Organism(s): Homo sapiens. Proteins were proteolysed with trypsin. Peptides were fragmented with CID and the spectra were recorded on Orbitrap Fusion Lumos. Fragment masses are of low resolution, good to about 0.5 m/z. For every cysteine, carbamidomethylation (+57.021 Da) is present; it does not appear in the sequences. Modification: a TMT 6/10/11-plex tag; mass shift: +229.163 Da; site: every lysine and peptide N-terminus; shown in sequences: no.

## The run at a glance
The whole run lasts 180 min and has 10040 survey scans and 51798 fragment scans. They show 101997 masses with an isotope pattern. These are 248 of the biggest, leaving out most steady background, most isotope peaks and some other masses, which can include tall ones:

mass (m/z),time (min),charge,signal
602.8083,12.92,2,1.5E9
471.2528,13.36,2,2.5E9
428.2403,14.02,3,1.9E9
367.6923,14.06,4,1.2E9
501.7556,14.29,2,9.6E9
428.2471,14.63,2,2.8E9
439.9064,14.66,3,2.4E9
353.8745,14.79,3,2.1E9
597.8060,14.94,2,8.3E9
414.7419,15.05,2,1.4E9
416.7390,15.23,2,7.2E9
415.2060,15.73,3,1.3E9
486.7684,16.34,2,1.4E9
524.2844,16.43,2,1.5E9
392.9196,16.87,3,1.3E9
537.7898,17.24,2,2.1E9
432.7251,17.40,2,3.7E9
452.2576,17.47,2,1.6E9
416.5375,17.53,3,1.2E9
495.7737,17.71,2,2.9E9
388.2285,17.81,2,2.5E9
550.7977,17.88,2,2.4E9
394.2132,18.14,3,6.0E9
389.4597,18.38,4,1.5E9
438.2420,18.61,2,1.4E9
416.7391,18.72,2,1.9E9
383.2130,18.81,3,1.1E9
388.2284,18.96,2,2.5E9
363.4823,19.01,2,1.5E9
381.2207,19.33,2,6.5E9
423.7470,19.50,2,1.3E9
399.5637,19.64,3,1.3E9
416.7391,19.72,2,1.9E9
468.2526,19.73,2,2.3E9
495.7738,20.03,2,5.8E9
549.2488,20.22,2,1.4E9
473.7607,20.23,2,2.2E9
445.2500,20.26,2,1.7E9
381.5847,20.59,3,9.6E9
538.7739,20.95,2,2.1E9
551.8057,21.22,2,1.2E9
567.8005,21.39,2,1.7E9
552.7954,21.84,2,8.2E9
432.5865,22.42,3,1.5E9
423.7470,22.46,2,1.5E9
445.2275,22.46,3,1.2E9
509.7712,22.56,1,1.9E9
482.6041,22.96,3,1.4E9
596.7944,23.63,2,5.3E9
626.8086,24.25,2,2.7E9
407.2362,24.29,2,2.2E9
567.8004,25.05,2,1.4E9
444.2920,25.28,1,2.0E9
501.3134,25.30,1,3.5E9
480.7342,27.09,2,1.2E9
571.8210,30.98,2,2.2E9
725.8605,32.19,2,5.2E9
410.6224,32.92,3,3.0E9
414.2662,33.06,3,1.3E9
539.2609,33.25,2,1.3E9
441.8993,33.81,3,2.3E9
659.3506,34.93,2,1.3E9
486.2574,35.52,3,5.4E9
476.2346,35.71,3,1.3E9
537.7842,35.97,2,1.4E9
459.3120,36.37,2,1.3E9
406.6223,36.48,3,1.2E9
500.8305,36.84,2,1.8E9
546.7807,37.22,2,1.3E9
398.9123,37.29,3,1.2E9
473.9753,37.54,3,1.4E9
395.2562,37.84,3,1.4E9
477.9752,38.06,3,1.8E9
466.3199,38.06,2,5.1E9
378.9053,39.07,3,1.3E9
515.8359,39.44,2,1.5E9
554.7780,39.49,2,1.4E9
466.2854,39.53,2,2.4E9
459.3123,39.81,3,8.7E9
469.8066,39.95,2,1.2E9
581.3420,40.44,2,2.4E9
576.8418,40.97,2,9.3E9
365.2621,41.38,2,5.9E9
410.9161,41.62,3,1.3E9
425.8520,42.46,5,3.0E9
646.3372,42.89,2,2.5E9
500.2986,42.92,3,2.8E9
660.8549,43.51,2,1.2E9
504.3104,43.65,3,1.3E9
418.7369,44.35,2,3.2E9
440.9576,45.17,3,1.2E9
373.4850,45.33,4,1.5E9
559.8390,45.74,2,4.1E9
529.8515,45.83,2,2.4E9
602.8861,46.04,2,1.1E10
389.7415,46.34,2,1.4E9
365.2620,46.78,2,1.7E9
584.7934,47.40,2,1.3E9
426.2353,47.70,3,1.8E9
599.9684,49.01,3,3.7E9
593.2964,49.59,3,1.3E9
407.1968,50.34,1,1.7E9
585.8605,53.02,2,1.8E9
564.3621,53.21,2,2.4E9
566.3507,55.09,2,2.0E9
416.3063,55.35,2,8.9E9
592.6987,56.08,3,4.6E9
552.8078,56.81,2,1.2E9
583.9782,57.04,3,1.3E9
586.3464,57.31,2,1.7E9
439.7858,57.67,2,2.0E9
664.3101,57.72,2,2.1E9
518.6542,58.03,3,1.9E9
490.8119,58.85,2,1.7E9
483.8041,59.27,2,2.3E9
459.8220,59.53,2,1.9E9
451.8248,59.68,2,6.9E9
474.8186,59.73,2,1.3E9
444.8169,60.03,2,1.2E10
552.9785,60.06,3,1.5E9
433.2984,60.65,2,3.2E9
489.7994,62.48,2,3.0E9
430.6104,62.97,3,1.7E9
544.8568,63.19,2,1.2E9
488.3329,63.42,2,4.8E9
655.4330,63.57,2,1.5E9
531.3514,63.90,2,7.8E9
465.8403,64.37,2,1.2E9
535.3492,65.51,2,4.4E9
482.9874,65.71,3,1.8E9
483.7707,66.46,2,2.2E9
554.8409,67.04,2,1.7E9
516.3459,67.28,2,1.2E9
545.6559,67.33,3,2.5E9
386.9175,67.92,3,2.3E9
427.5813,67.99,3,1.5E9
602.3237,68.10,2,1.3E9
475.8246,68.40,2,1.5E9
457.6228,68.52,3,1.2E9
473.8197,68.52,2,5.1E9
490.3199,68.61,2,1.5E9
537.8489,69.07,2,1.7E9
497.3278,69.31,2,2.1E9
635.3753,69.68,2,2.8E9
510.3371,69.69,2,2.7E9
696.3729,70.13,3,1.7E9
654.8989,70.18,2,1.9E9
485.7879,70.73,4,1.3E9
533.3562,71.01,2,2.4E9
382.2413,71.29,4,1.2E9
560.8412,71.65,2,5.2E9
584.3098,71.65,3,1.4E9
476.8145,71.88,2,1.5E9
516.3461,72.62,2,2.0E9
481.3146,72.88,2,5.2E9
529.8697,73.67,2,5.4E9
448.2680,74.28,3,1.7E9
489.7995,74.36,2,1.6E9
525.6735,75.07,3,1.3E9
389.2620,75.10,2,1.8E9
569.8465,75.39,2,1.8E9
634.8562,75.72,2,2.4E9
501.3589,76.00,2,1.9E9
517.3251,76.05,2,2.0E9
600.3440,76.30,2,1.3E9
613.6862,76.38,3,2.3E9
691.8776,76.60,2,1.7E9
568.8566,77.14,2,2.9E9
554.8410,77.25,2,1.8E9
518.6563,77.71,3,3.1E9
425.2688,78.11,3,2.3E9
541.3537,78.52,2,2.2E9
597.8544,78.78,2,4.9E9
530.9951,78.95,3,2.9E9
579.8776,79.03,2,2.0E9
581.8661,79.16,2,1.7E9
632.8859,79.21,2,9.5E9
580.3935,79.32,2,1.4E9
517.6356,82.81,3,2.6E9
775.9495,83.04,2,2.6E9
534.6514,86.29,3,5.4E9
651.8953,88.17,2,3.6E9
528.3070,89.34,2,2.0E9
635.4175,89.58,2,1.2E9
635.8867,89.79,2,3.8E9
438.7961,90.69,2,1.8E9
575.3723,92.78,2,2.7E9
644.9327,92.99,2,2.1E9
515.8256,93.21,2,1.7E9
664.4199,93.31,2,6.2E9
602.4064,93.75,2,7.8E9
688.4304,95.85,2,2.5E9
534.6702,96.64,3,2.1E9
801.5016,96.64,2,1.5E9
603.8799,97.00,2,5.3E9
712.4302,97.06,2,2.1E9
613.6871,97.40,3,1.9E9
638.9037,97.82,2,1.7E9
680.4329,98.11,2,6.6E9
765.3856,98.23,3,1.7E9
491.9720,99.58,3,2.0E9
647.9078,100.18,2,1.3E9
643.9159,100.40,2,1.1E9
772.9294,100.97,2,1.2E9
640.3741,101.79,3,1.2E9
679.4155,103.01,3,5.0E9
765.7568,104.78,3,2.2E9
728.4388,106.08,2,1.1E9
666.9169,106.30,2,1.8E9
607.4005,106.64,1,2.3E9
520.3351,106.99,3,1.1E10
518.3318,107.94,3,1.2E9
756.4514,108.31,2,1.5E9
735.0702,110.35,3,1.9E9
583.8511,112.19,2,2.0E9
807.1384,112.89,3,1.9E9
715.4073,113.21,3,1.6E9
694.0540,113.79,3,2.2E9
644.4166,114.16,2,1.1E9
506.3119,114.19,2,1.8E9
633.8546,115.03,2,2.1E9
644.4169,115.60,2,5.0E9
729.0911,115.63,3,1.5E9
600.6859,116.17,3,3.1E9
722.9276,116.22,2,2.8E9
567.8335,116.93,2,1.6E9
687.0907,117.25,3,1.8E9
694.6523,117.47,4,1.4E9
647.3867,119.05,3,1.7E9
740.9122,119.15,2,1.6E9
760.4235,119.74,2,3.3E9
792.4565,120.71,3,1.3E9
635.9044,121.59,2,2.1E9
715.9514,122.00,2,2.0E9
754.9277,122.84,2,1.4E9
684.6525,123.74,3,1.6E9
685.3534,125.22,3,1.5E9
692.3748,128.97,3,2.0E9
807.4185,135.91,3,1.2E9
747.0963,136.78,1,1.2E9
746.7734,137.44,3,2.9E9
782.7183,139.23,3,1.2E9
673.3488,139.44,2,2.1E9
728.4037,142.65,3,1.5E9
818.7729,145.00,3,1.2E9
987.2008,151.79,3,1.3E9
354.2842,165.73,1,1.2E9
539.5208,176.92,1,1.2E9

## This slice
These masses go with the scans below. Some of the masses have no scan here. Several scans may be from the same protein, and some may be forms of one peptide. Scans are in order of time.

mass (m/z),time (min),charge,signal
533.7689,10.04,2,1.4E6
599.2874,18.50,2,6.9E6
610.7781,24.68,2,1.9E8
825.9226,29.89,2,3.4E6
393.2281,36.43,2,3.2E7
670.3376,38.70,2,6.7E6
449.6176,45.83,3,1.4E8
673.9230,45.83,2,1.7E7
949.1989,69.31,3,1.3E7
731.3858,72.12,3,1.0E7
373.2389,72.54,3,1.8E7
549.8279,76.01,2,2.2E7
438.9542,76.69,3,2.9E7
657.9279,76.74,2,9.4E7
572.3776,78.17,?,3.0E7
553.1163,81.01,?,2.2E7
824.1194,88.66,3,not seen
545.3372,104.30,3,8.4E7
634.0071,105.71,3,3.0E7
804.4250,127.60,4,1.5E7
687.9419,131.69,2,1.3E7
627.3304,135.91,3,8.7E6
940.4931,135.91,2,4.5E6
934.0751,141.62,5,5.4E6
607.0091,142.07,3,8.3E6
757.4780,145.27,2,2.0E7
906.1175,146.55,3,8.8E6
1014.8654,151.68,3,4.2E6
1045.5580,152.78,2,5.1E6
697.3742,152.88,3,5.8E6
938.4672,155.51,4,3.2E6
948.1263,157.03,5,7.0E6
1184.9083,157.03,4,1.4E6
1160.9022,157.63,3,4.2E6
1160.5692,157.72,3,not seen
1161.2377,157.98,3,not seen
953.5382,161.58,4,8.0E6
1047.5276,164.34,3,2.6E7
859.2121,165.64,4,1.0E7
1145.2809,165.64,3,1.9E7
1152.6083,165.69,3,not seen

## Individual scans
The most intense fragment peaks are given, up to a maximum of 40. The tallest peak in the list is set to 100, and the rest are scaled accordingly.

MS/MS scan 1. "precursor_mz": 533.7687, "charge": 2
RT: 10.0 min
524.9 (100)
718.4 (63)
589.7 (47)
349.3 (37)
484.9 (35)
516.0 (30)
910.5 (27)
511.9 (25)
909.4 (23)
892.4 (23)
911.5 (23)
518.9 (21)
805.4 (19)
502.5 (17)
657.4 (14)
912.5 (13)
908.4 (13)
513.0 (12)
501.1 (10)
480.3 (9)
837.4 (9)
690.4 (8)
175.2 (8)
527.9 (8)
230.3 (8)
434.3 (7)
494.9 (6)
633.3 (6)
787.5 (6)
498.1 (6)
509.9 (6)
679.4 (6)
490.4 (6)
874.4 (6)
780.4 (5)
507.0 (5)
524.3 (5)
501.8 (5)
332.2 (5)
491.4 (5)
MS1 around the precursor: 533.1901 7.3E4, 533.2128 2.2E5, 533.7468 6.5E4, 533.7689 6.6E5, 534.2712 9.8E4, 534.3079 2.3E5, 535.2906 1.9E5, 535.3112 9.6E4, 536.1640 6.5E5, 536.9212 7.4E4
Annotated peaks:
175.2 y1 +R
349.3 y3 +SS
679.4 y7
780.4 y8 +T
502.5 b4
718.4 b6 +SE
805.4 b7 +S
892.4 b8 +S
332.2 y3-NH3
787.5 b7-H2O
874.4 b8-H2O
690.4 a6
524.9 precursor-H2O^2
Interpretation: GTGGSESSR
Confidence: 99%

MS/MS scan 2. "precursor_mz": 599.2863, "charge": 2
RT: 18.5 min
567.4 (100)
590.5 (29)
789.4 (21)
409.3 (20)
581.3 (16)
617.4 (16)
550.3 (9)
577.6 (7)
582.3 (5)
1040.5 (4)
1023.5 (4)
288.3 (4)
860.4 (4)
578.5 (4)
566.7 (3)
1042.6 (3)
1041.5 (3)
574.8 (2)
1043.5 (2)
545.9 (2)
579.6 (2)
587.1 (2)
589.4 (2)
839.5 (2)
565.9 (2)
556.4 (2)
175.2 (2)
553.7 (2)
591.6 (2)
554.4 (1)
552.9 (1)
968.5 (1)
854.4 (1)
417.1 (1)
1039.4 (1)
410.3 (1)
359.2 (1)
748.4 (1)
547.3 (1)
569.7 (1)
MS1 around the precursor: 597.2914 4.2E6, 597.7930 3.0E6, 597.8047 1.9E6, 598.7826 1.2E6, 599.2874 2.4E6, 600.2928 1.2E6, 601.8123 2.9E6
Annotated peaks:
175.2 y1 +R
409.3 y3 +AY
581.3 y5 +GD
617.4 b4
789.4 b6 +GD
860.4 b7 +A
1023.5 b8 +Y
590.5 precursor-H2O^2
410.3 y3+i
582.3 y5+i
Interpretation: NTGDGDAYR
Confidence: 95%

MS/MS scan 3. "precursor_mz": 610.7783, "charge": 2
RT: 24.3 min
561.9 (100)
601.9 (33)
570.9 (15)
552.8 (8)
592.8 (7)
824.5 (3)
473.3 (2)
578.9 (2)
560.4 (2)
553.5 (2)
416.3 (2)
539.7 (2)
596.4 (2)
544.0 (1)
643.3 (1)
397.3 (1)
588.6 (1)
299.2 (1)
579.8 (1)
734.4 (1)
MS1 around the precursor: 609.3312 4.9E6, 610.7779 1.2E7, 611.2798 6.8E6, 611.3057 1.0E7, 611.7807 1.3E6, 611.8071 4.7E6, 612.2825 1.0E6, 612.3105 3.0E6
Annotated peaks: no ion series assigned
Interpretation: unassigned

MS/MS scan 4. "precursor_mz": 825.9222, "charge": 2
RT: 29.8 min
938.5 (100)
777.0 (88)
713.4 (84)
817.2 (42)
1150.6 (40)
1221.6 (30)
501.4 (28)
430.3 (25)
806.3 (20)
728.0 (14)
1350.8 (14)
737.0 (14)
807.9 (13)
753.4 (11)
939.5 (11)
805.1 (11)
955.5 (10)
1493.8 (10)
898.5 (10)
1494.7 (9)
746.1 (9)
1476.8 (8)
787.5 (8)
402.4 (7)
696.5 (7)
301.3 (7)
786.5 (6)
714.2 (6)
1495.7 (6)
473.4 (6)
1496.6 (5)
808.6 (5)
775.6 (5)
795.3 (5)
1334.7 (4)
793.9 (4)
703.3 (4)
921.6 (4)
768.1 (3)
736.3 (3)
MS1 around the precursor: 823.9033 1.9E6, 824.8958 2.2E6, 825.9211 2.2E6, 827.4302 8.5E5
Annotated peaks:
696.5 y7
753.4 y8 +G
938.5 y10 +GQ
1150.6 y12 +PD
1221.6 y13 +A
1350.8 y14 +E
301.3 b1 +A
430.3 b2 +E
501.4 b3 +A
713.4 b5 +PD
898.5 b7 +GQ
955.5 b8 +G
1334.7 b12
1476.8 b14 +AA
736.3 y8-NH3
921.6 y10-NH3
402.4 a2
473.4 a3
817.2 precursor-H2O^2
714.2 b5+i
939.5 y10+i
Interpretation: AEAPDGQGPGPQAAR
Confidence: 99%

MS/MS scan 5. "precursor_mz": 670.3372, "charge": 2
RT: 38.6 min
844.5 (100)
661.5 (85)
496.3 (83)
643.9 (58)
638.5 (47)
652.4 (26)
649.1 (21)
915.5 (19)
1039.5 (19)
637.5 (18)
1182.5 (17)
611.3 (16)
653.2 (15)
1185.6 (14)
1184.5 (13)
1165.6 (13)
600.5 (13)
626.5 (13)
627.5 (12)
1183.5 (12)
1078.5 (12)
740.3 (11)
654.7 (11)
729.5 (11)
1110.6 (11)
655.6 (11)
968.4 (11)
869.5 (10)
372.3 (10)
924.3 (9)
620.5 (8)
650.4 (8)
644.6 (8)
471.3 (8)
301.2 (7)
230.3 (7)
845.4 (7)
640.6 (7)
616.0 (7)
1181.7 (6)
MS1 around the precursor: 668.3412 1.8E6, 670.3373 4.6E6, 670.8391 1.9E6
Annotated peaks:
496.3 y4
611.3 y5 +D
740.3 y6 +E
869.5 y7 +E
968.4 y8 +V
1039.5 y9 +A
301.2 b1 +A
372.3 b2 +A
471.3 b3 +V
600.5 b4 +E
729.5 b5 +E
844.5 b6 +D
915.5 b7 +A
1078.5 b8 +Y
1165.6 b9 +S
661.5 precursor-H2O^2
845.4 b6+i
Interpretation: AAVEEDAYSR
Confidence: 99%

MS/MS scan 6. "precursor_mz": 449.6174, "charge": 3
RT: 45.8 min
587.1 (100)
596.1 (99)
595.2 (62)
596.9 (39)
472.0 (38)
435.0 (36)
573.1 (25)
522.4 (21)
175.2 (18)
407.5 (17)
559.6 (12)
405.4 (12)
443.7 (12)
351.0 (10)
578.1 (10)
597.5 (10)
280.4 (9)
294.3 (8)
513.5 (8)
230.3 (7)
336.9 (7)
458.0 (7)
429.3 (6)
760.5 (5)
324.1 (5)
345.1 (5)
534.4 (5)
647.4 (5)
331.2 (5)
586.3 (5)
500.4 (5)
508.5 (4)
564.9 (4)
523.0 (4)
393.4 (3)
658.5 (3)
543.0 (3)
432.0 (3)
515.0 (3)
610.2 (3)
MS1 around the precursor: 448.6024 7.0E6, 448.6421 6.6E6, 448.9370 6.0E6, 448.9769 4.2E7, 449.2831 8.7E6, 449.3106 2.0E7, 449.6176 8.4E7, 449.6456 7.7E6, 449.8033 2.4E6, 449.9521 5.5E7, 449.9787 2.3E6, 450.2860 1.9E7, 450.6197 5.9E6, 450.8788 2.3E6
Annotated peaks:
175.2 y1 +R
405.4 y3 +TE
534.4 y4 +E
647.4 y5 +L
760.5 y6 +L
294.3 b1^2 +K
351.0 b2^2 +L
407.5 b3^2 +L
472.0 b4^2 +E
522.4 b5^2 +T
587.1 b6^2 +E
578.1 b6-H2O^2
559.6 a1
443.7 precursor-H2O^3
Interpretation: KLLETER
Confidence: 99%

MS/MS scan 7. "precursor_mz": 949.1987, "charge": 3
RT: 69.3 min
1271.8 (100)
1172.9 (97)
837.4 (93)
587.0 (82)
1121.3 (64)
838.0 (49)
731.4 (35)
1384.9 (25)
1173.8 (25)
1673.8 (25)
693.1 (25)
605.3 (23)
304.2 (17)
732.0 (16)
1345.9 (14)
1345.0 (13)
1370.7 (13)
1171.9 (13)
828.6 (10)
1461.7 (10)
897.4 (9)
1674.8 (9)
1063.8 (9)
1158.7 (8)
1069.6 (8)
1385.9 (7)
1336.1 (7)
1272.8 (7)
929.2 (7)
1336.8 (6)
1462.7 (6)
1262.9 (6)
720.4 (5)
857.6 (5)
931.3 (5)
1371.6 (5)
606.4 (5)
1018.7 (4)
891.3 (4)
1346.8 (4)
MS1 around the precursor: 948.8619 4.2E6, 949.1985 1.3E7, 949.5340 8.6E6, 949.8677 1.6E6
Annotated peaks:
304.2 y2 +ER
605.3 y4 +WD
720.4 y5 +D
1461.7 y10
731.4 y10^2
1673.8 y12 +PD
837.4 y12^2
1172.9 b4
587.0 b4^2
1384.9 b6 +PD
693.1 b6^2
1063.8 b11^2
1121.3 b12^2 +D
1271.8 b14^2 +WD
1336.1 b15^2 +E
891.3 b15^3
828.6 y12-H2O^2
1262.9 b14-H2O^2
606.4 y4+i
1173.8 b4+i
1385.9 b6+i
1462.7 y10+i
1674.8 y12+i
Interpretation: KIKDPDASKPEDWDER
Confidence: 90%

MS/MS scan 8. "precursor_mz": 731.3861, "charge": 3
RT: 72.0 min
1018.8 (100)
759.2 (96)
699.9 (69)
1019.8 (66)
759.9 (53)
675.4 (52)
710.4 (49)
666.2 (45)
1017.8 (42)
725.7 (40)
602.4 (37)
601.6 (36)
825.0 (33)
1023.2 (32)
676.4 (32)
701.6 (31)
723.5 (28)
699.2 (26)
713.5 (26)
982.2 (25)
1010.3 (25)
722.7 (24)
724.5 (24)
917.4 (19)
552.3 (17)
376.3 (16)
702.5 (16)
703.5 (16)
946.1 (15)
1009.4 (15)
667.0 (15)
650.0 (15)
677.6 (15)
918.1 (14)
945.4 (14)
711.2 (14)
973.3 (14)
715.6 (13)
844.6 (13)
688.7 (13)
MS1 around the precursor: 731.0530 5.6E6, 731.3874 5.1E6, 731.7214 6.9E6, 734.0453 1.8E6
Annotated peaks:
675.4 y5
917.4 y13^2
601.6 b6^2
666.2 b7^2 +E
701.6 b8^2 +A
759.2 b9^2 +D
945.4 b12^2 +MIQ
1009.4 b13^2 +Q
Interpretation: EEQEKVEADMIQQR selected as M+1
Confidence: 85%
Other possibilities: EEQ[Deamidated]EKVEADMIQQR (prob. 10%)

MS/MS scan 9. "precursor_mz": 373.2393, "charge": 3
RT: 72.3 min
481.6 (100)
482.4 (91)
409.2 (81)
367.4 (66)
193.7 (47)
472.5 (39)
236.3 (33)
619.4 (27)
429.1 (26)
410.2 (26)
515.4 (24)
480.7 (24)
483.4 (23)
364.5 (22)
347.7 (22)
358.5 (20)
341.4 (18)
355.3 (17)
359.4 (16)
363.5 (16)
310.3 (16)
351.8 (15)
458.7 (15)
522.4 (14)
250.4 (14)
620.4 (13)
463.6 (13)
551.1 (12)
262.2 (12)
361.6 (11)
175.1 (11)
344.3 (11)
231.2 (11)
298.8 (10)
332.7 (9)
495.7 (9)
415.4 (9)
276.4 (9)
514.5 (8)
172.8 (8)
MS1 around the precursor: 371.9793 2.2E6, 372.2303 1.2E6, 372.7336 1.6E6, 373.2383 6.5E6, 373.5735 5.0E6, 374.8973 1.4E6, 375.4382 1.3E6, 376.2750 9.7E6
Annotated peaks:
175.1 y1 +R
262.2 y2 +S
409.2 y3 +F
522.4 y4 +L
619.4 y5 +P
310.3 y5^2
193.7 b1^2 +R
250.4 b2^2 +I
298.8 b3^2 +P
355.3 b4^2 +L
429.1 b5^2 +F
472.5 b6^2 +S
410.2 y3+i
620.4 y5+i
Interpretation: RIPLFSR
Confidence: 35%
Other possibilities: RLPLFSR (prob. 30%); RLPIFSR (prob. 30%)

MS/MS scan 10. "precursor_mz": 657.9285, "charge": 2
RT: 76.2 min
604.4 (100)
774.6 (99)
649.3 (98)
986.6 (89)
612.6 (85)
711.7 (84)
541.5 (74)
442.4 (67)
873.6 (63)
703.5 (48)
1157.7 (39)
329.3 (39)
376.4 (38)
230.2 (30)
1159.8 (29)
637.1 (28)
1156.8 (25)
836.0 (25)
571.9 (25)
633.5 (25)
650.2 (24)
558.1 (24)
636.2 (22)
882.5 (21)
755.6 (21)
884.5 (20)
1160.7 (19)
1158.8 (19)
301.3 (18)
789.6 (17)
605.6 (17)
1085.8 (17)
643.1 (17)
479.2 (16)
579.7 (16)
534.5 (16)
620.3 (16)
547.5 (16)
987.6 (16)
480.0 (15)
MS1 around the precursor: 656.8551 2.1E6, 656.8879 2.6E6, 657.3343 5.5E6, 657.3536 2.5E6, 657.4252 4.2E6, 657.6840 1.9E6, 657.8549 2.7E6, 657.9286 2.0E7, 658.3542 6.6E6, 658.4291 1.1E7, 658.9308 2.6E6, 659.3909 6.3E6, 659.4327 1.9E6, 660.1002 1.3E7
Annotated peaks:
376.4 y1 +K
547.5 y3 +NG
604.4 y4 +G
703.5 y5 +V
774.6 y6 +A
873.6 y7 +V
986.6 y8 +L
329.3 b1 +V
442.4 b2 +L
541.5 b3 +V
612.6 b4 +A
711.7 b5 +V
882.5 b7 +GN
301.3 a1
649.3 precursor-H2O^2
605.6 y4+i
987.6 y8+i
Interpretation: VLVAVGNGK
Confidence: 99%

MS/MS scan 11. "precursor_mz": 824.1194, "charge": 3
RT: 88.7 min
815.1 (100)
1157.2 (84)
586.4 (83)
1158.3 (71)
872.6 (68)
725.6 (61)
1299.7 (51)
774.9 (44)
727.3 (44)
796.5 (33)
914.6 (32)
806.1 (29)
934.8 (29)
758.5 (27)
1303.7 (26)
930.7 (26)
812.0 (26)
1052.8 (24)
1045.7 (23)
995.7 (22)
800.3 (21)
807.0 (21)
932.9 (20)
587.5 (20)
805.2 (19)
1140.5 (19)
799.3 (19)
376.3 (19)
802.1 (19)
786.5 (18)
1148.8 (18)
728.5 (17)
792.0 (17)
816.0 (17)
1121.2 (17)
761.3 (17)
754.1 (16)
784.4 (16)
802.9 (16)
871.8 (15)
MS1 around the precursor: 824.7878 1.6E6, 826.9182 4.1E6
Annotated peaks:
376.3 y1 +K
586.4 y7^2
872.6 y12^2
995.7 y14^2 +MD
1052.8 y15^2 +N
727.3 b4
1299.7 b9
914.6 b12^2 +NKG
Interpretation: HNMDIGTWDNKGPVAK
Confidence: 90%

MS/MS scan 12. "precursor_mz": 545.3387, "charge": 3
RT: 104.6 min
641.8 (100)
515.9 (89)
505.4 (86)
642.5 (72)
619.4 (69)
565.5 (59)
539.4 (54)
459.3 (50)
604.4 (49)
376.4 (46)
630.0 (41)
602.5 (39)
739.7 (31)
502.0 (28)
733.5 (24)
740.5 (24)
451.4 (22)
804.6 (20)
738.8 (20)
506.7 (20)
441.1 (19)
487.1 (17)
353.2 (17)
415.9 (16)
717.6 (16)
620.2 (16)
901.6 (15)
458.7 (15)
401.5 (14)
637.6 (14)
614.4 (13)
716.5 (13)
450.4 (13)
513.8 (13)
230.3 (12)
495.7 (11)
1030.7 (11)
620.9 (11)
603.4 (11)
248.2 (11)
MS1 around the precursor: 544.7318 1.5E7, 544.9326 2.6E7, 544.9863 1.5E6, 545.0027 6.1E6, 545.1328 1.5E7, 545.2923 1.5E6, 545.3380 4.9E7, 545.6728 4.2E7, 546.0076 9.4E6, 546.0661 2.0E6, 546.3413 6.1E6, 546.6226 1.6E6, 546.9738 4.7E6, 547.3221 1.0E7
Annotated peaks:
376.4 y1 +K
505.4 y2 +E
604.4 y3 +V
717.6 y4 +L
804.6 y5 +S
901.6 y6 +P
451.4 y6^2
733.5 b4
415.9 b5^2 +P
459.3 b6^2 +S
1030.7 b7 +L
515.9 b7^2
565.5 b8^2 +V
630.0 b9^2 +E
716.5 b4-NH3
450.4 b6-H2O^2
620.9 b9-H2O^2
539.4 precursor-H2O^3
Interpretation: RSFIPSLVEK
Confidence: 99%

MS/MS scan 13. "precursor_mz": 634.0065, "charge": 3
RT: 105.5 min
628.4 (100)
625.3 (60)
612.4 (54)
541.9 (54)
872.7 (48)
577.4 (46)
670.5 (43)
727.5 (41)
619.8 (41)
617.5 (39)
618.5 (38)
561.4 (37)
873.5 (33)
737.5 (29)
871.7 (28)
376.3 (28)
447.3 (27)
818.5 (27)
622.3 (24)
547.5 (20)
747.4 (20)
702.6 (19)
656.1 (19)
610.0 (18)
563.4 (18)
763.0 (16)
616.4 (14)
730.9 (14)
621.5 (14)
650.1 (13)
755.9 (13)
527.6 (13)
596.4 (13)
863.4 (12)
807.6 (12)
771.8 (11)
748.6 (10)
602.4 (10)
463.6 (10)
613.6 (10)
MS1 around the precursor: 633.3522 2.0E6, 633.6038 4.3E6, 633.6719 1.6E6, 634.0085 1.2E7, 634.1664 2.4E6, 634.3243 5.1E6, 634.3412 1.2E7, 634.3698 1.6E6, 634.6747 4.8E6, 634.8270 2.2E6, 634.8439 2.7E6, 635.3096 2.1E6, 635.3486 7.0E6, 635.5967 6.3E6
Annotated peaks:
376.3 y1 +K
447.3 y2 +A
561.4 y3 +N
747.4 y4 +W
818.5 y5 +A
807.6 y11^2
541.9 b7^2
577.4 b8^2 +A
670.5 b9^2 +W
727.5 b10^2 +N
763.0 b11^2 +A
628.4 precursor-H2O^3
748.6 y4+i
Interpretation: GREFSFEAWNAK
Confidence: 99%

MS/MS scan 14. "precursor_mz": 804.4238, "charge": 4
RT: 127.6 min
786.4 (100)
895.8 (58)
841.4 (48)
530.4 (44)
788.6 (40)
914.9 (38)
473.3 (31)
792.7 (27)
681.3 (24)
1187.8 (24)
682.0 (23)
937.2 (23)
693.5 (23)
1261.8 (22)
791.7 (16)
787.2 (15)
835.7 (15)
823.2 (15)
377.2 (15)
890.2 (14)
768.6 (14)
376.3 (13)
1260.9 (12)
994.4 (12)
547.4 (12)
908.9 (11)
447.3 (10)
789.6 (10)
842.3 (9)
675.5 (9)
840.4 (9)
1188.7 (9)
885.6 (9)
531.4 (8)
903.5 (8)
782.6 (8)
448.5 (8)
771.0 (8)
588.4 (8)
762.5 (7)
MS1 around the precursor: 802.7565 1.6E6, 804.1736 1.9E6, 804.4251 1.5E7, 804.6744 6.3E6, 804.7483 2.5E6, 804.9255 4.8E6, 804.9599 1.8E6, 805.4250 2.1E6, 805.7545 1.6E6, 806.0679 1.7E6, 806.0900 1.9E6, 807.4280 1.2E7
Annotated peaks:
376.3 y1 +K
473.3 y2 +P
530.4 y3 +G
693.5 y4 +Y
840.4 y5 +F
588.4 b6^2
681.3 b8^2 +GE
823.2 b10^2 +PW
937.2 b12^2 +DL
994.4 b13^2 +N
1187.8 b18^2
675.5 y4-H2O
531.4 y3+i
Interpretation: QALKEFGEPWDLNSGDGAFYGPK selected as M+1
Confidence: 80%
Other possibilities: QALKEFGEPWDLN[Deamidated]SGDGAFYGPK (prob. 10%)

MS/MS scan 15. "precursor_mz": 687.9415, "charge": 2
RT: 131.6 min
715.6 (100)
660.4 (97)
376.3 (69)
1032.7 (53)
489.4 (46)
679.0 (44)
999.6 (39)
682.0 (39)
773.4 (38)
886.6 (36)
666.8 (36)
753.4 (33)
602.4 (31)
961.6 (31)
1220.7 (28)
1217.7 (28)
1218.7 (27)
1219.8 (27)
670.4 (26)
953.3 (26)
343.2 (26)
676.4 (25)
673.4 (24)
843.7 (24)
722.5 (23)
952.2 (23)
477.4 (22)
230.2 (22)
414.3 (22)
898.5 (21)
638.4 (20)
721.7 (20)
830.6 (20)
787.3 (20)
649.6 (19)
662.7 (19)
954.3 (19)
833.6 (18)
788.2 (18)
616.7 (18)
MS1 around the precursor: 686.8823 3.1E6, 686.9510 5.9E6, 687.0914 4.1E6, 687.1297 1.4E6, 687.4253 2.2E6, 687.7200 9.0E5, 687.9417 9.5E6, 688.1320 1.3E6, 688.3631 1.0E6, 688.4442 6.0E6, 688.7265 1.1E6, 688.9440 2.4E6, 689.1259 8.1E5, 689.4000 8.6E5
Annotated peaks:
376.3 y1 +K
489.4 y2 +L
602.4 y3 +I
715.6 y4 +L
830.6 y5 +D
961.6 y6 +M
1032.7 y7 +A
343.2 b1 +I
414.3 b2 +A
660.4 b4 +MD
773.4 b5 +L
886.6 b6 +I
999.6 b7 +L
679.0 precursor-H2O^2
Interpretation: IAMDLILK
Confidence: 99%

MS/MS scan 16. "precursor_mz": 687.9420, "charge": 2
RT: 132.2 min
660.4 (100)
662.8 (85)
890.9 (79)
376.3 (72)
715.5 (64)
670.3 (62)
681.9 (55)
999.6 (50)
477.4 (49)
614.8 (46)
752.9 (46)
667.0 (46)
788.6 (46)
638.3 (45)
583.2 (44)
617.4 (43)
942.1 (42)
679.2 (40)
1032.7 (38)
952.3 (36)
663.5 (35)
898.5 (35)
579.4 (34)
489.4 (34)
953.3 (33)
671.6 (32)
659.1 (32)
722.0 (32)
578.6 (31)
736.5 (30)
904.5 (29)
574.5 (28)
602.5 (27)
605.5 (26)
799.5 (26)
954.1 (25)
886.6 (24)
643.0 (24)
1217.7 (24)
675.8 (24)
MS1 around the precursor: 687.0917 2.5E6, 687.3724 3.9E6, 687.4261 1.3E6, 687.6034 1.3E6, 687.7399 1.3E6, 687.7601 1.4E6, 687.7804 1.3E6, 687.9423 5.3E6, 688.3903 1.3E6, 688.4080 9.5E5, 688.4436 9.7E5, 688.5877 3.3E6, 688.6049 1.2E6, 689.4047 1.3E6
The same precursor as scan 15. Shared peaks include scan 15's b4, b6, b7, y1, y2, y3, y4 and y7.
Annotated peaks:
376.3 y1 +K
489.4 y2 +L
602.5 y3 +I
715.5 y4 +L
1032.7 y7 +AMD
660.4 b4
886.6 b6 +LI
999.6 b7 +L
679.2 precursor-H2O^2
Interpretation: IAMDLILK
Confidence: 99%

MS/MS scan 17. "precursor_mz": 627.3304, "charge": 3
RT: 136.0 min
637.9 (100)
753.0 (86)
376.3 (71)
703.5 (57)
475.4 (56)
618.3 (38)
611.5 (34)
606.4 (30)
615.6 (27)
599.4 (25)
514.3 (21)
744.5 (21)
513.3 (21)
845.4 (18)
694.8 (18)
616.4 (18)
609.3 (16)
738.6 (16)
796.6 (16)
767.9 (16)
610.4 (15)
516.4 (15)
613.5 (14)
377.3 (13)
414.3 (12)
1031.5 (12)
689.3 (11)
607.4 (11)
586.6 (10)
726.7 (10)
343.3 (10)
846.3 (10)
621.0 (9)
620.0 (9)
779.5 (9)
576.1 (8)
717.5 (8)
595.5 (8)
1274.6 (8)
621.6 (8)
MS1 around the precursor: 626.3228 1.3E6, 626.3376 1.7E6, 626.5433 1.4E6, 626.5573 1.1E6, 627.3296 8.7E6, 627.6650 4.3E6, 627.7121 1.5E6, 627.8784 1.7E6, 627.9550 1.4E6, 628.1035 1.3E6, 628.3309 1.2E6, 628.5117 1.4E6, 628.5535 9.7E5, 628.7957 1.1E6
Annotated peaks:
376.3 y1 +K
475.4 y2 +V
606.4 y3 +M
845.4 b6
1031.5 b7 +W
516.4 b7^2
1274.6 b9 +NE
637.9 b9^2
703.5 b10^2 +M
753.0 b11^2 +V
717.5 y4-H2O
414.3 b6-H2O^2
621.6 precursor-H2O^3
377.3 y1+i
607.4 y3+i
846.3 b6+i
Interpretation: DGLCGLWNEMVK
Confidence: 99%

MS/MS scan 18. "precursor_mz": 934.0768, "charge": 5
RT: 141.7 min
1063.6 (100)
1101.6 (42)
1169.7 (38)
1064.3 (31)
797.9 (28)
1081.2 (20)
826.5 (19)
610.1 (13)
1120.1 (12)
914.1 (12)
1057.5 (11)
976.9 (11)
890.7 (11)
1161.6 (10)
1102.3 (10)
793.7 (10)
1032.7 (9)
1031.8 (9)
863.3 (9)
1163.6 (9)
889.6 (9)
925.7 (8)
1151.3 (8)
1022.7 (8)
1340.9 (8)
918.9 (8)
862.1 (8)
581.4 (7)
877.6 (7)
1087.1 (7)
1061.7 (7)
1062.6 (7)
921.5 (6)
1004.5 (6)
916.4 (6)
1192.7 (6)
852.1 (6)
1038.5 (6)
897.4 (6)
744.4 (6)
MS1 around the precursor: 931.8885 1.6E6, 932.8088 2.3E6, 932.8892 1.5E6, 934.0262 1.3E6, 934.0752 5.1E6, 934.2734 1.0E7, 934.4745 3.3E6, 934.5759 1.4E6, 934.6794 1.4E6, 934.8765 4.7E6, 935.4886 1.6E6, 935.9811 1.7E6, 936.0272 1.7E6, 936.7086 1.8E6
Annotated peaks:
1061.7 y17^2
877.6 y21^3
976.9 y24^3 +EPA
1063.6 y26^3 +PY
1101.6 y27^3 +N
890.7 b6
1161.6 b9 +GDV
610.1 b10^2 +G
1340.9 b35^3
1169.7 y29^3 or y8-NH3
Interpretation: LQSGQFGDVGFNPYEPAVDFFSGDVMIHPVTNRPADKR
Confidence: 60%

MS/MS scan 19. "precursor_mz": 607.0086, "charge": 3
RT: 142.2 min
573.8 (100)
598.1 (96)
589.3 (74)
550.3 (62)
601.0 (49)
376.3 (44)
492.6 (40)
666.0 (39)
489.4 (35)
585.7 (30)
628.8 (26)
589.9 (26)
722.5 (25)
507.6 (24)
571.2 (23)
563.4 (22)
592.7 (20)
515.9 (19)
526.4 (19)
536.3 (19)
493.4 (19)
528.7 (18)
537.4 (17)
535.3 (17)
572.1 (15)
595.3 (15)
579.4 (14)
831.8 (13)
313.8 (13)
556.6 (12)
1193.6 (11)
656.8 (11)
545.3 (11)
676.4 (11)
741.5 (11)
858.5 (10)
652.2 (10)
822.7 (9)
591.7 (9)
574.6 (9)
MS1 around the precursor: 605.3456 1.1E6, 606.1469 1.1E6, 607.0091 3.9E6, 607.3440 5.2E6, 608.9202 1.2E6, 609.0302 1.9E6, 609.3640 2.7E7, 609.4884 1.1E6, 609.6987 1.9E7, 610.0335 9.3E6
Annotated peaks:
376.3 y1 +K
489.4 y2 +L
313.8 y3^2 +H
741.5 y4 +D
515.9 y7^2 +SMA
628.8 y9^2 +IL
563.4 b3 +FAD
676.4 b4 +I
1193.6 b9
666.0 b10^2 +H
545.3 b3-H2O
858.5 b6-H2O
656.8 b10-H2O^2
535.3 a3
601.0 precursor-H2O^3
Interpretation: FADILSMADHLK
Confidence: 99%

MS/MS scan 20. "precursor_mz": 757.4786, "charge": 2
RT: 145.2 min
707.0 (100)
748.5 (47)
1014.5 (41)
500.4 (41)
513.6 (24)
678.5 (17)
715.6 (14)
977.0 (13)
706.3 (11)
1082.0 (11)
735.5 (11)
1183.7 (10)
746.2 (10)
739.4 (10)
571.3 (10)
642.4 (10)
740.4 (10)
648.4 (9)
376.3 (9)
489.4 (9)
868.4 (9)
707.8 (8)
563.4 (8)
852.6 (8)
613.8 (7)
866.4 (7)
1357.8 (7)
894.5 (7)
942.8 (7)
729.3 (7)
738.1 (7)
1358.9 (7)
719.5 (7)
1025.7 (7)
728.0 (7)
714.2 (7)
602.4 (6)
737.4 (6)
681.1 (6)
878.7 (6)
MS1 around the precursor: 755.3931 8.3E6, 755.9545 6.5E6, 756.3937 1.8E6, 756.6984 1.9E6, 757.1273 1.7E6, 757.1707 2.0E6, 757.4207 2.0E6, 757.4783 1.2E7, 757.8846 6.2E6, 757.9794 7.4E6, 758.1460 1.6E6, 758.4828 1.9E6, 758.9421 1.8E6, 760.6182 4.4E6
Annotated peaks:
500.4 y4
1025.7 y9
513.6 y9^2
1183.7 y11 +GT
489.4 b3 +TGT
602.4 b4 +L
715.6 b5 +I
1014.5 b8 +ALD
894.5 y8-H2O
748.5 precursor-H2O^2
Interpretation: TGTLIALDVLLR
Confidence: 99%

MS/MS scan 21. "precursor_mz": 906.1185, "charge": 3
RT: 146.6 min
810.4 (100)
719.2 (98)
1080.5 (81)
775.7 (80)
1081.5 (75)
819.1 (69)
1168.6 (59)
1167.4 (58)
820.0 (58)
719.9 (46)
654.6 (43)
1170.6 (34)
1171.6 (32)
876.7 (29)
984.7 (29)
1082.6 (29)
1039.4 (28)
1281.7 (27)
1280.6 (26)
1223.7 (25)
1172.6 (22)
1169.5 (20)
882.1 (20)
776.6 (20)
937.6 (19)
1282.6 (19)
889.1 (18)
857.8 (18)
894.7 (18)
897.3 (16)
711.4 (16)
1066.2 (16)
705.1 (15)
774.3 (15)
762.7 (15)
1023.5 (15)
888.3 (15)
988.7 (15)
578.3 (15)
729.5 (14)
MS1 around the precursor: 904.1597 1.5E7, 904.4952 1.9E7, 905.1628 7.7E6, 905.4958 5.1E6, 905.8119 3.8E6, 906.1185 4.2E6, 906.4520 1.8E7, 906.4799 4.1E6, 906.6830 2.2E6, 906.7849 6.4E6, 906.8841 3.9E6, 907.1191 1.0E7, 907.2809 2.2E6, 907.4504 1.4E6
Annotated peaks:
1080.5 y9
1167.4 y10 +S
1280.6 y11 +L
774.3 y13^2 +HE
729.5 b4
1023.5 b6 +FF
1170.6 b7 +F
654.6 b8^2 +H
719.2 b9^2 +E
775.7 b10^2 +L
819.1 b11^2 +S
711.4 b4-H2O
Interpretation: EQELFFFHELSPGSCFFLPR
Confidence: 90%

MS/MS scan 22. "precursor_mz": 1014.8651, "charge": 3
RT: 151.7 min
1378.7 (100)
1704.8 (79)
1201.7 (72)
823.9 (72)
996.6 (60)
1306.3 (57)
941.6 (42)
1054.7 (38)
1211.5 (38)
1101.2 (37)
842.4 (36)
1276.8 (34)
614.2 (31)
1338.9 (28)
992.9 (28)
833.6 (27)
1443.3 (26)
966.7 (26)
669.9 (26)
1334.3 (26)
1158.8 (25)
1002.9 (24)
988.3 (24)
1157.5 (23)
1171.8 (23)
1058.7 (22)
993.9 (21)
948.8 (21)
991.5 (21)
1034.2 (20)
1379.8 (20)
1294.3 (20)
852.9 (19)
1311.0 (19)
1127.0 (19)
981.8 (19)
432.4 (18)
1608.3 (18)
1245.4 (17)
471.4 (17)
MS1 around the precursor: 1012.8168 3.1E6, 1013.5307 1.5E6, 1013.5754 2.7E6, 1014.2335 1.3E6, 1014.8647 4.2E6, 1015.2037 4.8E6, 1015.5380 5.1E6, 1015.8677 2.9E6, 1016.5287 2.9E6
Annotated peaks:
432.4 y4
996.6 y10
1378.7 y13 +PWV
1704.8 y16 +PTQ
852.9 y16^2
1101.2 y20^2
1158.8 y21^2 +D
614.2 b4
842.4 b6 +LD
941.6 b7 +V
471.4 b7^2
1054.7 b8 +I
1201.7 b9 +F
1338.9 b10 +H
669.9 b10^2
1306.3 b22^2
823.9 b13-H2O^2
1379.8 y13+i
Interpretation: DLGVLDVIFHPTQPWVFSSGADGTVR
Confidence: 90%

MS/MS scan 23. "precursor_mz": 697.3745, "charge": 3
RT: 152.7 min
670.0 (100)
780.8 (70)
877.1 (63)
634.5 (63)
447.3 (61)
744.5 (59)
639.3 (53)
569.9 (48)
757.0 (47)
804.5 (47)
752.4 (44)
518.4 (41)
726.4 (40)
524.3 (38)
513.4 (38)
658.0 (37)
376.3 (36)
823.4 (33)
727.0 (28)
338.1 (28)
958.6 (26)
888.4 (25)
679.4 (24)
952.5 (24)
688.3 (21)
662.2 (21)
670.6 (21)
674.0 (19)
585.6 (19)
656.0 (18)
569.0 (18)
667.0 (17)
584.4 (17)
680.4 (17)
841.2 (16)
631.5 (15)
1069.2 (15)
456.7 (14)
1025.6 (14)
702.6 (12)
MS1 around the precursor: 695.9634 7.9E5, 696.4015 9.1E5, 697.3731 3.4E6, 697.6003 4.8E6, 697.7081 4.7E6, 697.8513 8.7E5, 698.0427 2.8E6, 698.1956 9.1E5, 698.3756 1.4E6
Annotated peaks:
338.1 y2 +YR
524.3 y4 +DA
639.3 y5 +D
752.4 y6 +I
823.4 y7 +A
952.5 y8 +E
674.0 y12^2
780.8 y14^2 +NV
744.5 b5
1025.6 b8 +PAL
569.9 b9^2 +L
634.5 b10^2 +E
670.0 b11^2 +A
877.1 b15^2
958.6 b16^2 +Y
513.4 b8^2 or b3-H2O
726.4 b12^2 or b5-H2O
Interpretation: FGPNVPALLEAIDDAYR
Confidence: 99%

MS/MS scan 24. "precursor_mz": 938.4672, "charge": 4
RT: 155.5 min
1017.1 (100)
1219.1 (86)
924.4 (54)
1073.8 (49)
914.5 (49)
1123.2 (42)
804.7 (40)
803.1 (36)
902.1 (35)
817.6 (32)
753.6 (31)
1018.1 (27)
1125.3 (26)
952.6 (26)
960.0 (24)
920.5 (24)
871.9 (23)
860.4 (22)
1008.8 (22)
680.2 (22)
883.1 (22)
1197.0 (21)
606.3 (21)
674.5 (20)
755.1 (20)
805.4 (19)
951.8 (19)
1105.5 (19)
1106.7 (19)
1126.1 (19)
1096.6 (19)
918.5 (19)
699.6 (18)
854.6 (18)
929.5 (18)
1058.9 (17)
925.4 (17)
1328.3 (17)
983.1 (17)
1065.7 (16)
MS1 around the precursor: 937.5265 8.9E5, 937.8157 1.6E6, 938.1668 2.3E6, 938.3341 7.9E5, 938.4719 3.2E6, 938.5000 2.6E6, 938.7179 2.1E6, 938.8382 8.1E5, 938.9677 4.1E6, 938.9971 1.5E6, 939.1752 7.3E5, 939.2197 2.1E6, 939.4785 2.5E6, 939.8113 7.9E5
Annotated peaks:
817.6 y14^2
924.4 y16^2 +DV
960.0 y17^2 +A
1017.1 y18^2 +N
1073.8 y19^2 +L
1123.2 y20^2 +V
1197.0 y21^2 +F
699.6 b4
803.1 b13^2
1058.9 b18^2
753.6 b12^2 or b5-NH3
914.5 y8 or b7
Interpretation: DQILAGSPEAFFVLNADVCSDFPLSAMLEAHR selected as M+1
Confidence: 90%

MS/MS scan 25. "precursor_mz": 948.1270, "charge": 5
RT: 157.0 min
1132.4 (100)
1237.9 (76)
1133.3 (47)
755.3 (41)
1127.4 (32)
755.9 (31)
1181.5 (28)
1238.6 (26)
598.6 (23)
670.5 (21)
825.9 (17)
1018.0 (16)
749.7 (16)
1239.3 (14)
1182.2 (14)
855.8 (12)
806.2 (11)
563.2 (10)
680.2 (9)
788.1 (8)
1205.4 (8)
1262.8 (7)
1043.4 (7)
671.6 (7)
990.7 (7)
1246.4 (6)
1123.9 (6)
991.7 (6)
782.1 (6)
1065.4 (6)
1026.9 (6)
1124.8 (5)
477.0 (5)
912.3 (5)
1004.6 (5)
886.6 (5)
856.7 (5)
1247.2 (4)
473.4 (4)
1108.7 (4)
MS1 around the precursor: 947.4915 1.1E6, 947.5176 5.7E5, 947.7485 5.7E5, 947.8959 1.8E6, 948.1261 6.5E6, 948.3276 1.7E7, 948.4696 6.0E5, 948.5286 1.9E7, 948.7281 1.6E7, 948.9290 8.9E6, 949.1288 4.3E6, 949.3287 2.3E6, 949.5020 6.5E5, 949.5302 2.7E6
Annotated peaks:
473.4 y2 +PK
477.0 y6^2
806.2 y12^2
855.8 y13^2 +V
912.3 y14^2 +L
1132.4 y19^2
755.3 y19^3
1246.4 y21^2 +DI
1026.9 y25^3
1127.4 y28^3 +GED
1205.4 y30^3 +AY
670.5 b4
563.2 b8^2
598.6 b9^2 +A
680.2 b10^2 +Y
1237.9 b19^2
1181.5 y29^3 or b18^2
671.6 b4+i
Interpretation: IITIPPFLAYGEDGDGKDIPGQASLVFDVALLDLHNPK
Confidence: 90%

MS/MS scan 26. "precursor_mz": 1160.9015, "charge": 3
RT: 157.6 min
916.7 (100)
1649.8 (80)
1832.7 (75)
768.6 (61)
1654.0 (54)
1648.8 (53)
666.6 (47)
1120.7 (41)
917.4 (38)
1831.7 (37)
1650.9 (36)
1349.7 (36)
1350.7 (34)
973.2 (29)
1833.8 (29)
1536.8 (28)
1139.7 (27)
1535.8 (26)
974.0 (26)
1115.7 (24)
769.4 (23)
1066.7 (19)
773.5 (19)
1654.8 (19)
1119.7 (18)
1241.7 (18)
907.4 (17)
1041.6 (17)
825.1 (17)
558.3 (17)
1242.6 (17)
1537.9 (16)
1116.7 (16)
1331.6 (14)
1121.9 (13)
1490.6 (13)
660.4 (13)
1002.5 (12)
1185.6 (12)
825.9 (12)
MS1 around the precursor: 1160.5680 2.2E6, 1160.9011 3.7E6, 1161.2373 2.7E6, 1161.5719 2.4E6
Annotated peaks:
1041.6 y8
1241.7 y10 +AE
1831.7 y15
916.7 y15^2
973.2 y16^2 +L
1139.7 y18^2 +FW
660.4 b4
773.5 b5 +I
1002.5 b7 +ND
1115.7 b8 +I
558.3 b8^2
1349.7 b10 +SF
1535.8 b11 +W
768.6 b11^2
1648.8 b12 +L
907.4 y15-H2O^2
1185.6 b9-NH3
1331.6 b10-H2O
1116.7 b8+i
1242.6 y10+i
1350.7 b10+i
1536.8 b11+i
Interpretation: YPAVINDISFWLPSENYAENDFYDLVR selected as M+1
Confidence: 55%

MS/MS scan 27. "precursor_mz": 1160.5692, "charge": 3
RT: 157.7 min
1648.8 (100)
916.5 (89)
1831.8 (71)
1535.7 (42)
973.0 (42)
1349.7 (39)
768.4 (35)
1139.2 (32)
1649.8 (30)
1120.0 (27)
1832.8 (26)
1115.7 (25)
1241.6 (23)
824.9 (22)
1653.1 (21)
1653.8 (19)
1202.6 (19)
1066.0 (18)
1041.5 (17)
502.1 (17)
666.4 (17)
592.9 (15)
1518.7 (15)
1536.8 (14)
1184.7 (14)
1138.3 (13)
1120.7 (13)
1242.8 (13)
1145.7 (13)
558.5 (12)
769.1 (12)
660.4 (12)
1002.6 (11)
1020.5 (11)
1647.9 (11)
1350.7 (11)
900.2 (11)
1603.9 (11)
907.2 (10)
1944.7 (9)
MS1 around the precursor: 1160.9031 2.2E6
Annotated peaks:
1041.5 y8
1241.6 y10 +AE
1831.8 y15
916.5 y15^2
1944.7 y16 +L
973.0 y16^2
1066.0 y17^2 +W
1139.2 y18^2 +F
660.4 b4
1002.6 b7 +IND
1115.7 b8 +I
558.5 b8^2
1202.6 b9 +S
1349.7 b10 +F
1535.7 b11 +W
768.4 b11^2
1648.8 b12 +L
1120.0 b17^2
1603.9 b25^2
1653.1 b26^2 +V
1184.7 b9-H2O
1518.7 y12 or b11-NH3
1242.8 y10+i
1350.7 b10+i
1536.8 b11+i
1649.8 b12+i
1832.8 y15+i
Interpretation: YPAVINDISFWLPSENYAENDFYDLVR
Confidence: 90%

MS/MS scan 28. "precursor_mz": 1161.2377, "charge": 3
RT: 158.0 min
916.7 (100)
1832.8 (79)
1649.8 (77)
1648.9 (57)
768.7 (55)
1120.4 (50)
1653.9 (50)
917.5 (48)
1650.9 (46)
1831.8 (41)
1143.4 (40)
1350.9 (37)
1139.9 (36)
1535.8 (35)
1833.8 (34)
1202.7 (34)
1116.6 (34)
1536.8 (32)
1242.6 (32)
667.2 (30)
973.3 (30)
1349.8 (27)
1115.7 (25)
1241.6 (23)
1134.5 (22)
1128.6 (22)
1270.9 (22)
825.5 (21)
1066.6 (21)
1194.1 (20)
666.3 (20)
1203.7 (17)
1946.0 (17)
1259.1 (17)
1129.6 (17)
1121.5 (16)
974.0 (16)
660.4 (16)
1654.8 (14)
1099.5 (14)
Annotated peaks:
1241.6 y10
1831.8 y15
916.7 y15^2
1139.9 y18^2 +FWL
660.4 b4
1116.6 b8
1649.8 b12
825.5 b12^2
1120.4 b17^2
1653.9 b26^2
1535.8 y26-H2O^2
1099.5 b8-NH3
1946.0 b15-NH3
973.3 y16^2 or b15-H2O^2
1650.9 b12+i
Interpretation: YPAVIN[Deamidated]DISFWLPSENYAENDFYDLVR selected as M+1
Confidence: 40%
Other possibilities: YPAVINDISFWLPSENYAENDFYDLVR selected as M+2 (prob. 35%); YPAVINDISFWLPSENYAEN[Deamidated]DFYDLVR selected as M+1 (prob. 5%); YPAVINDISFWLPSEN[Deamidated]YAENDFYDLVR selected as M+1 (prob. 5%)

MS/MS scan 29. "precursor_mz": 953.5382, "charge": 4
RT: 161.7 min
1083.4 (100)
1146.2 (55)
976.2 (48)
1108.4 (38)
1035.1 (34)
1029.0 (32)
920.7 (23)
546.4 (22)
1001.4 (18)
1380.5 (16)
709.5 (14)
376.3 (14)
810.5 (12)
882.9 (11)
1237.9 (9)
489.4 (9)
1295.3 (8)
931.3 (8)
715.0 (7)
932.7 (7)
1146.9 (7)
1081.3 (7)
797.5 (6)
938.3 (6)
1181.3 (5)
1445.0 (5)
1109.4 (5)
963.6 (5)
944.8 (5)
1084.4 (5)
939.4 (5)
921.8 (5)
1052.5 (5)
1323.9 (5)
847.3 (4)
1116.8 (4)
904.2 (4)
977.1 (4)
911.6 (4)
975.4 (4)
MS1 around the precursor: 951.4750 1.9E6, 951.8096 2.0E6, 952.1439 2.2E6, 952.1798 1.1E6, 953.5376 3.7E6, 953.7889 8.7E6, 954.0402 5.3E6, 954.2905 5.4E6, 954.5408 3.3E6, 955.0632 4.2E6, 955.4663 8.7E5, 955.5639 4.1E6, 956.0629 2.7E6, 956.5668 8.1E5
Annotated peaks:
376.3 y1 +K
489.4 y2 +I
546.4 y3 +G
709.5 y4 +Y
810.5 y5 +T
882.9 y14^2
931.3 y15^2 +P
976.2 b13^2
1081.3 b15^2 +PL
1116.8 b16^2 +A
1181.3 b17^2 +E
1237.9 b18^2 +I
1295.3 b19^2 +D
1323.9 b20^2 +G
1380.5 b21^2 +I
1445.0 b22^2 +E
Interpretation: DVTDTTALITWFKPLAEIDGIELTYGIK
Confidence: 99%

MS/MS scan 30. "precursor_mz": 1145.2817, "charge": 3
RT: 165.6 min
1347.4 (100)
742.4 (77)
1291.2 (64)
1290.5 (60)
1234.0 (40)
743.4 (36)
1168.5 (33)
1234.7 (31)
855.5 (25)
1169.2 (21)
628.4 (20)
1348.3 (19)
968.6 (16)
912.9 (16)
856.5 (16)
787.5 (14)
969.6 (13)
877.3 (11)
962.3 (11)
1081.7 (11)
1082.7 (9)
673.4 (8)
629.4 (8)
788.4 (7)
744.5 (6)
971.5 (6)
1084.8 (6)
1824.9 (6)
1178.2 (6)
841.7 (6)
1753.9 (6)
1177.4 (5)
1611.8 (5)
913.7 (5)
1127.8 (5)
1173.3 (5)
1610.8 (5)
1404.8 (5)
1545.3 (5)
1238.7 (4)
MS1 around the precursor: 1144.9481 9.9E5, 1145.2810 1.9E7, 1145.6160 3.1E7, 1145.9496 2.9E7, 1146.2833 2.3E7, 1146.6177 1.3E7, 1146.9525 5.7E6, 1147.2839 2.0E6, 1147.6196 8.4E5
Annotated peaks:
628.4 y6
742.4 y7 +N
855.5 y8 +L
968.6 y9 +L
1081.7 y10 +L
673.4 b4
787.5 b5 +N
971.5 b7 +PS
1238.7 b10 +PAV
1127.8 b20^2
1177.4 b21^2 +V
1234.0 b22^2 +L
1290.5 b23^2 +L
1168.5 b21-H2O^2
877.3 y17^2 or b15^2
912.9 y18^2 or b16^2
962.3 y19^2 or b17^2
629.4 y6+i
743.4 y7+i
788.4 b5+i
856.5 y8+i
969.6 y9+i
1082.7 y10+i
Interpretation: SVAWNPSPAVCLVAAAVEDSVLLLNPALGDR
Confidence: 90%

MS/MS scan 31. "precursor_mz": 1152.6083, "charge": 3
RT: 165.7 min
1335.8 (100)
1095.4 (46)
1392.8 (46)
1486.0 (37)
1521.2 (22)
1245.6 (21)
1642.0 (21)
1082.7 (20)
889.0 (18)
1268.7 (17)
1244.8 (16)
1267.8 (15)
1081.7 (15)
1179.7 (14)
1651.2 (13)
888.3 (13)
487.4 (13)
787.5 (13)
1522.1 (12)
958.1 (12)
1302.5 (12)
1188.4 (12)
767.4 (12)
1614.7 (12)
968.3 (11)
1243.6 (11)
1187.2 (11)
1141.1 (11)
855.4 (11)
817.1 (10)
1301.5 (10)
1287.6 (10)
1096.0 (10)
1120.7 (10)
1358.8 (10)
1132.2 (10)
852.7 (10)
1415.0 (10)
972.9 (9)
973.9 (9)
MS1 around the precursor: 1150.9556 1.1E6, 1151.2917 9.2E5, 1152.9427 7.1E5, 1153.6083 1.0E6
Annotated peaks:
855.4 y8
1081.7 y10 +LL
1267.8 y12 +SV
767.4 y14^2 +E[Cation:Na]D
817.1 y15^2 +V
852.7 y16^2 +A
888.3 y17^2 +A
972.9 y19^2 +VA
1243.6 y24^2
1521.2 y29^2
487.4 b3 +SVA
787.5 b5 +WN
1095.4 b19^2
1188.4 b21^2 +SV
1244.8 b22^2 +L
1301.5 b23^2 +L
1415.0 b25^2 +LN
Interpretation: SVAWNPSPAVCLVAAAVEDSVLLLNPALGDR, carrying a sodium ion in place of a proton (+21.982 Da) at an undetermined site
Confidence: 40%

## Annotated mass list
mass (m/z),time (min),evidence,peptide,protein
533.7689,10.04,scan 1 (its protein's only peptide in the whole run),GTGGSESSR,SUN2 (rests on one peptide)
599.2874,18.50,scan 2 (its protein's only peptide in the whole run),NTGDGDAYR,GANC (rests on one peptide)
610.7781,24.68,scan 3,not assigned,-
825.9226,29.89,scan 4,AEAPDGQGPGPQAAR,PPP1R12C
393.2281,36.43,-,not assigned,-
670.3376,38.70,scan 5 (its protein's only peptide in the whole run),AAVEEDAYSR,OSBPL5 (rests on one peptide)
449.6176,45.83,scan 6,KLLETER,INF2 (or a close relative)
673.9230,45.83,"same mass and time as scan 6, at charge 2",KLLETER,INF2 (or a close relative)
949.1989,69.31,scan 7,KIKDPDASKPEDWDER,CALR
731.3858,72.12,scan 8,EEQEKVEADMIQQR selected as M+1,MRPS5
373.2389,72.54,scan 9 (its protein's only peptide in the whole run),RIPLFSR (I or L uncertain),PLCZ1 (or a close relative) (rests on one peptide)
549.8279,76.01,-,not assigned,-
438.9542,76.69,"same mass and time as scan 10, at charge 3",VLVAVGNGK,MRPS5
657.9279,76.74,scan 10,VLVAVGNGK,MRPS5
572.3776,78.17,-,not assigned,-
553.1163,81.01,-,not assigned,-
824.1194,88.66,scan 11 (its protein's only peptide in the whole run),HNMDIGTWDNKGPVAK,YTHDF2 (rests on one peptide)
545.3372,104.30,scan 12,RSFIPSLVEK,BOP1
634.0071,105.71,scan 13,GREFSFEAWNAK,GTF2I
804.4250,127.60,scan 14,QALKEFGEPWDLNSGDGAFYGPK selected as M+1 (uncertain),TARS2
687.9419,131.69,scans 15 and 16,IAMDLILK,SMC6
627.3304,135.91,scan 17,DGLCGLWNEMVK,HERC2
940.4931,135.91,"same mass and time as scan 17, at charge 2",DGLCGLWNEMVK,HERC2
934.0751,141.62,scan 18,LQSGQFGDVGFNPYEPAVDFFSGDVMIHPVTNRPADKR (uncertain),"BOP1, if the peptide is right"
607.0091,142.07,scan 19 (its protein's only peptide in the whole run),FADILSMADHLK,FBXO30 (rests on one peptide)
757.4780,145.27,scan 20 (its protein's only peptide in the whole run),TGTLIALDVLLR,PTPRH (rests on one peptide)
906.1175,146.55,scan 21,EQELFFFHELSPGSCFFLPR,TARS2
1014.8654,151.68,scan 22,DLGVLDVIFHPTQPWVFSSGADGTVR,BOP1
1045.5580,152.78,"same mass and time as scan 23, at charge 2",FGPNVPALLEAIDDAYR,SMC6
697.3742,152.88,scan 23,FGPNVPALLEAIDDAYR,SMC6
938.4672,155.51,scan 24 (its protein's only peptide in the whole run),DQILAGSPEAFFVLNADVCSDFPLSAMLEAHR selected as M+1,GMPPA (rests on one peptide)
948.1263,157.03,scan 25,IITIPPFLAYGEDGDGKDIPGQASLVFDVALLDLHNPK,FKBP9
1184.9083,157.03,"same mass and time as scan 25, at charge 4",IITIPPFLAYGEDGDGKDIPGQASLVFDVALLDLHNPK,FKBP9
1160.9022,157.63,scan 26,YPAVINDISFWLPSENYAENDFYDLVR selected as M+1 (uncertain),"FARS2, if the peptide is right"
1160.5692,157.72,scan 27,YPAVINDISFWLPSENYAENDFYDLVR,FARS2
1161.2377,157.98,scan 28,YPAVIN[Deamidated]DISFWLPSENYAENDFYDLVR selected as M+1 (uncertain),FARS2
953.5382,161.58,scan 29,DVTDTTALITWFKPLAEIDGIELTYGIK,TNC
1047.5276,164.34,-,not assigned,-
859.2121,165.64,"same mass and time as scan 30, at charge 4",SVAWNPSPAVCLVAAAVEDSVLLLNPALGDR,BOP1
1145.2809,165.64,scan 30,SVAWNPSPAVCLVAAAVEDSVLLLNPALGDR,BOP1
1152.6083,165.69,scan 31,"SVAWNPSPAVCLVAAAVEDSVLLLNPALGDR plus a sodium ion in place of a proton (+21.982 Da), site not determined (only a guess)","BOP1, if the peptide is right"

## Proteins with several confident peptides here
- Scans 8 and 10: 2 peptides of Small ribosomal subunit protein uS5m (MRPS5, P82675). These scans cover residues 163-176 and 243-251 of its 430 residues.
- Scans 12, 22 and 30: 3 peptides of Ribosome biogenesis protein BOP1 (BOP1, Q14137). These scans cover residues 244-253, 459-489 and 718-743 of its 746 residues. Scans 18 and 31 may belong here too.
- Scans 14 and 21: 2 peptides of Threonine--tRNA ligase, mitochondrial (TARS2, Q9BW92). These scans cover residues 308-327 and 517-539 of its 718 residues.
- Scans 15, 16 and 23: 2 peptides of Structural maintenance of chromosomes protein 6 (SMC6, Q96SB8). These scans cover residues 480-496 and 1028-1035 of its 1091 residues.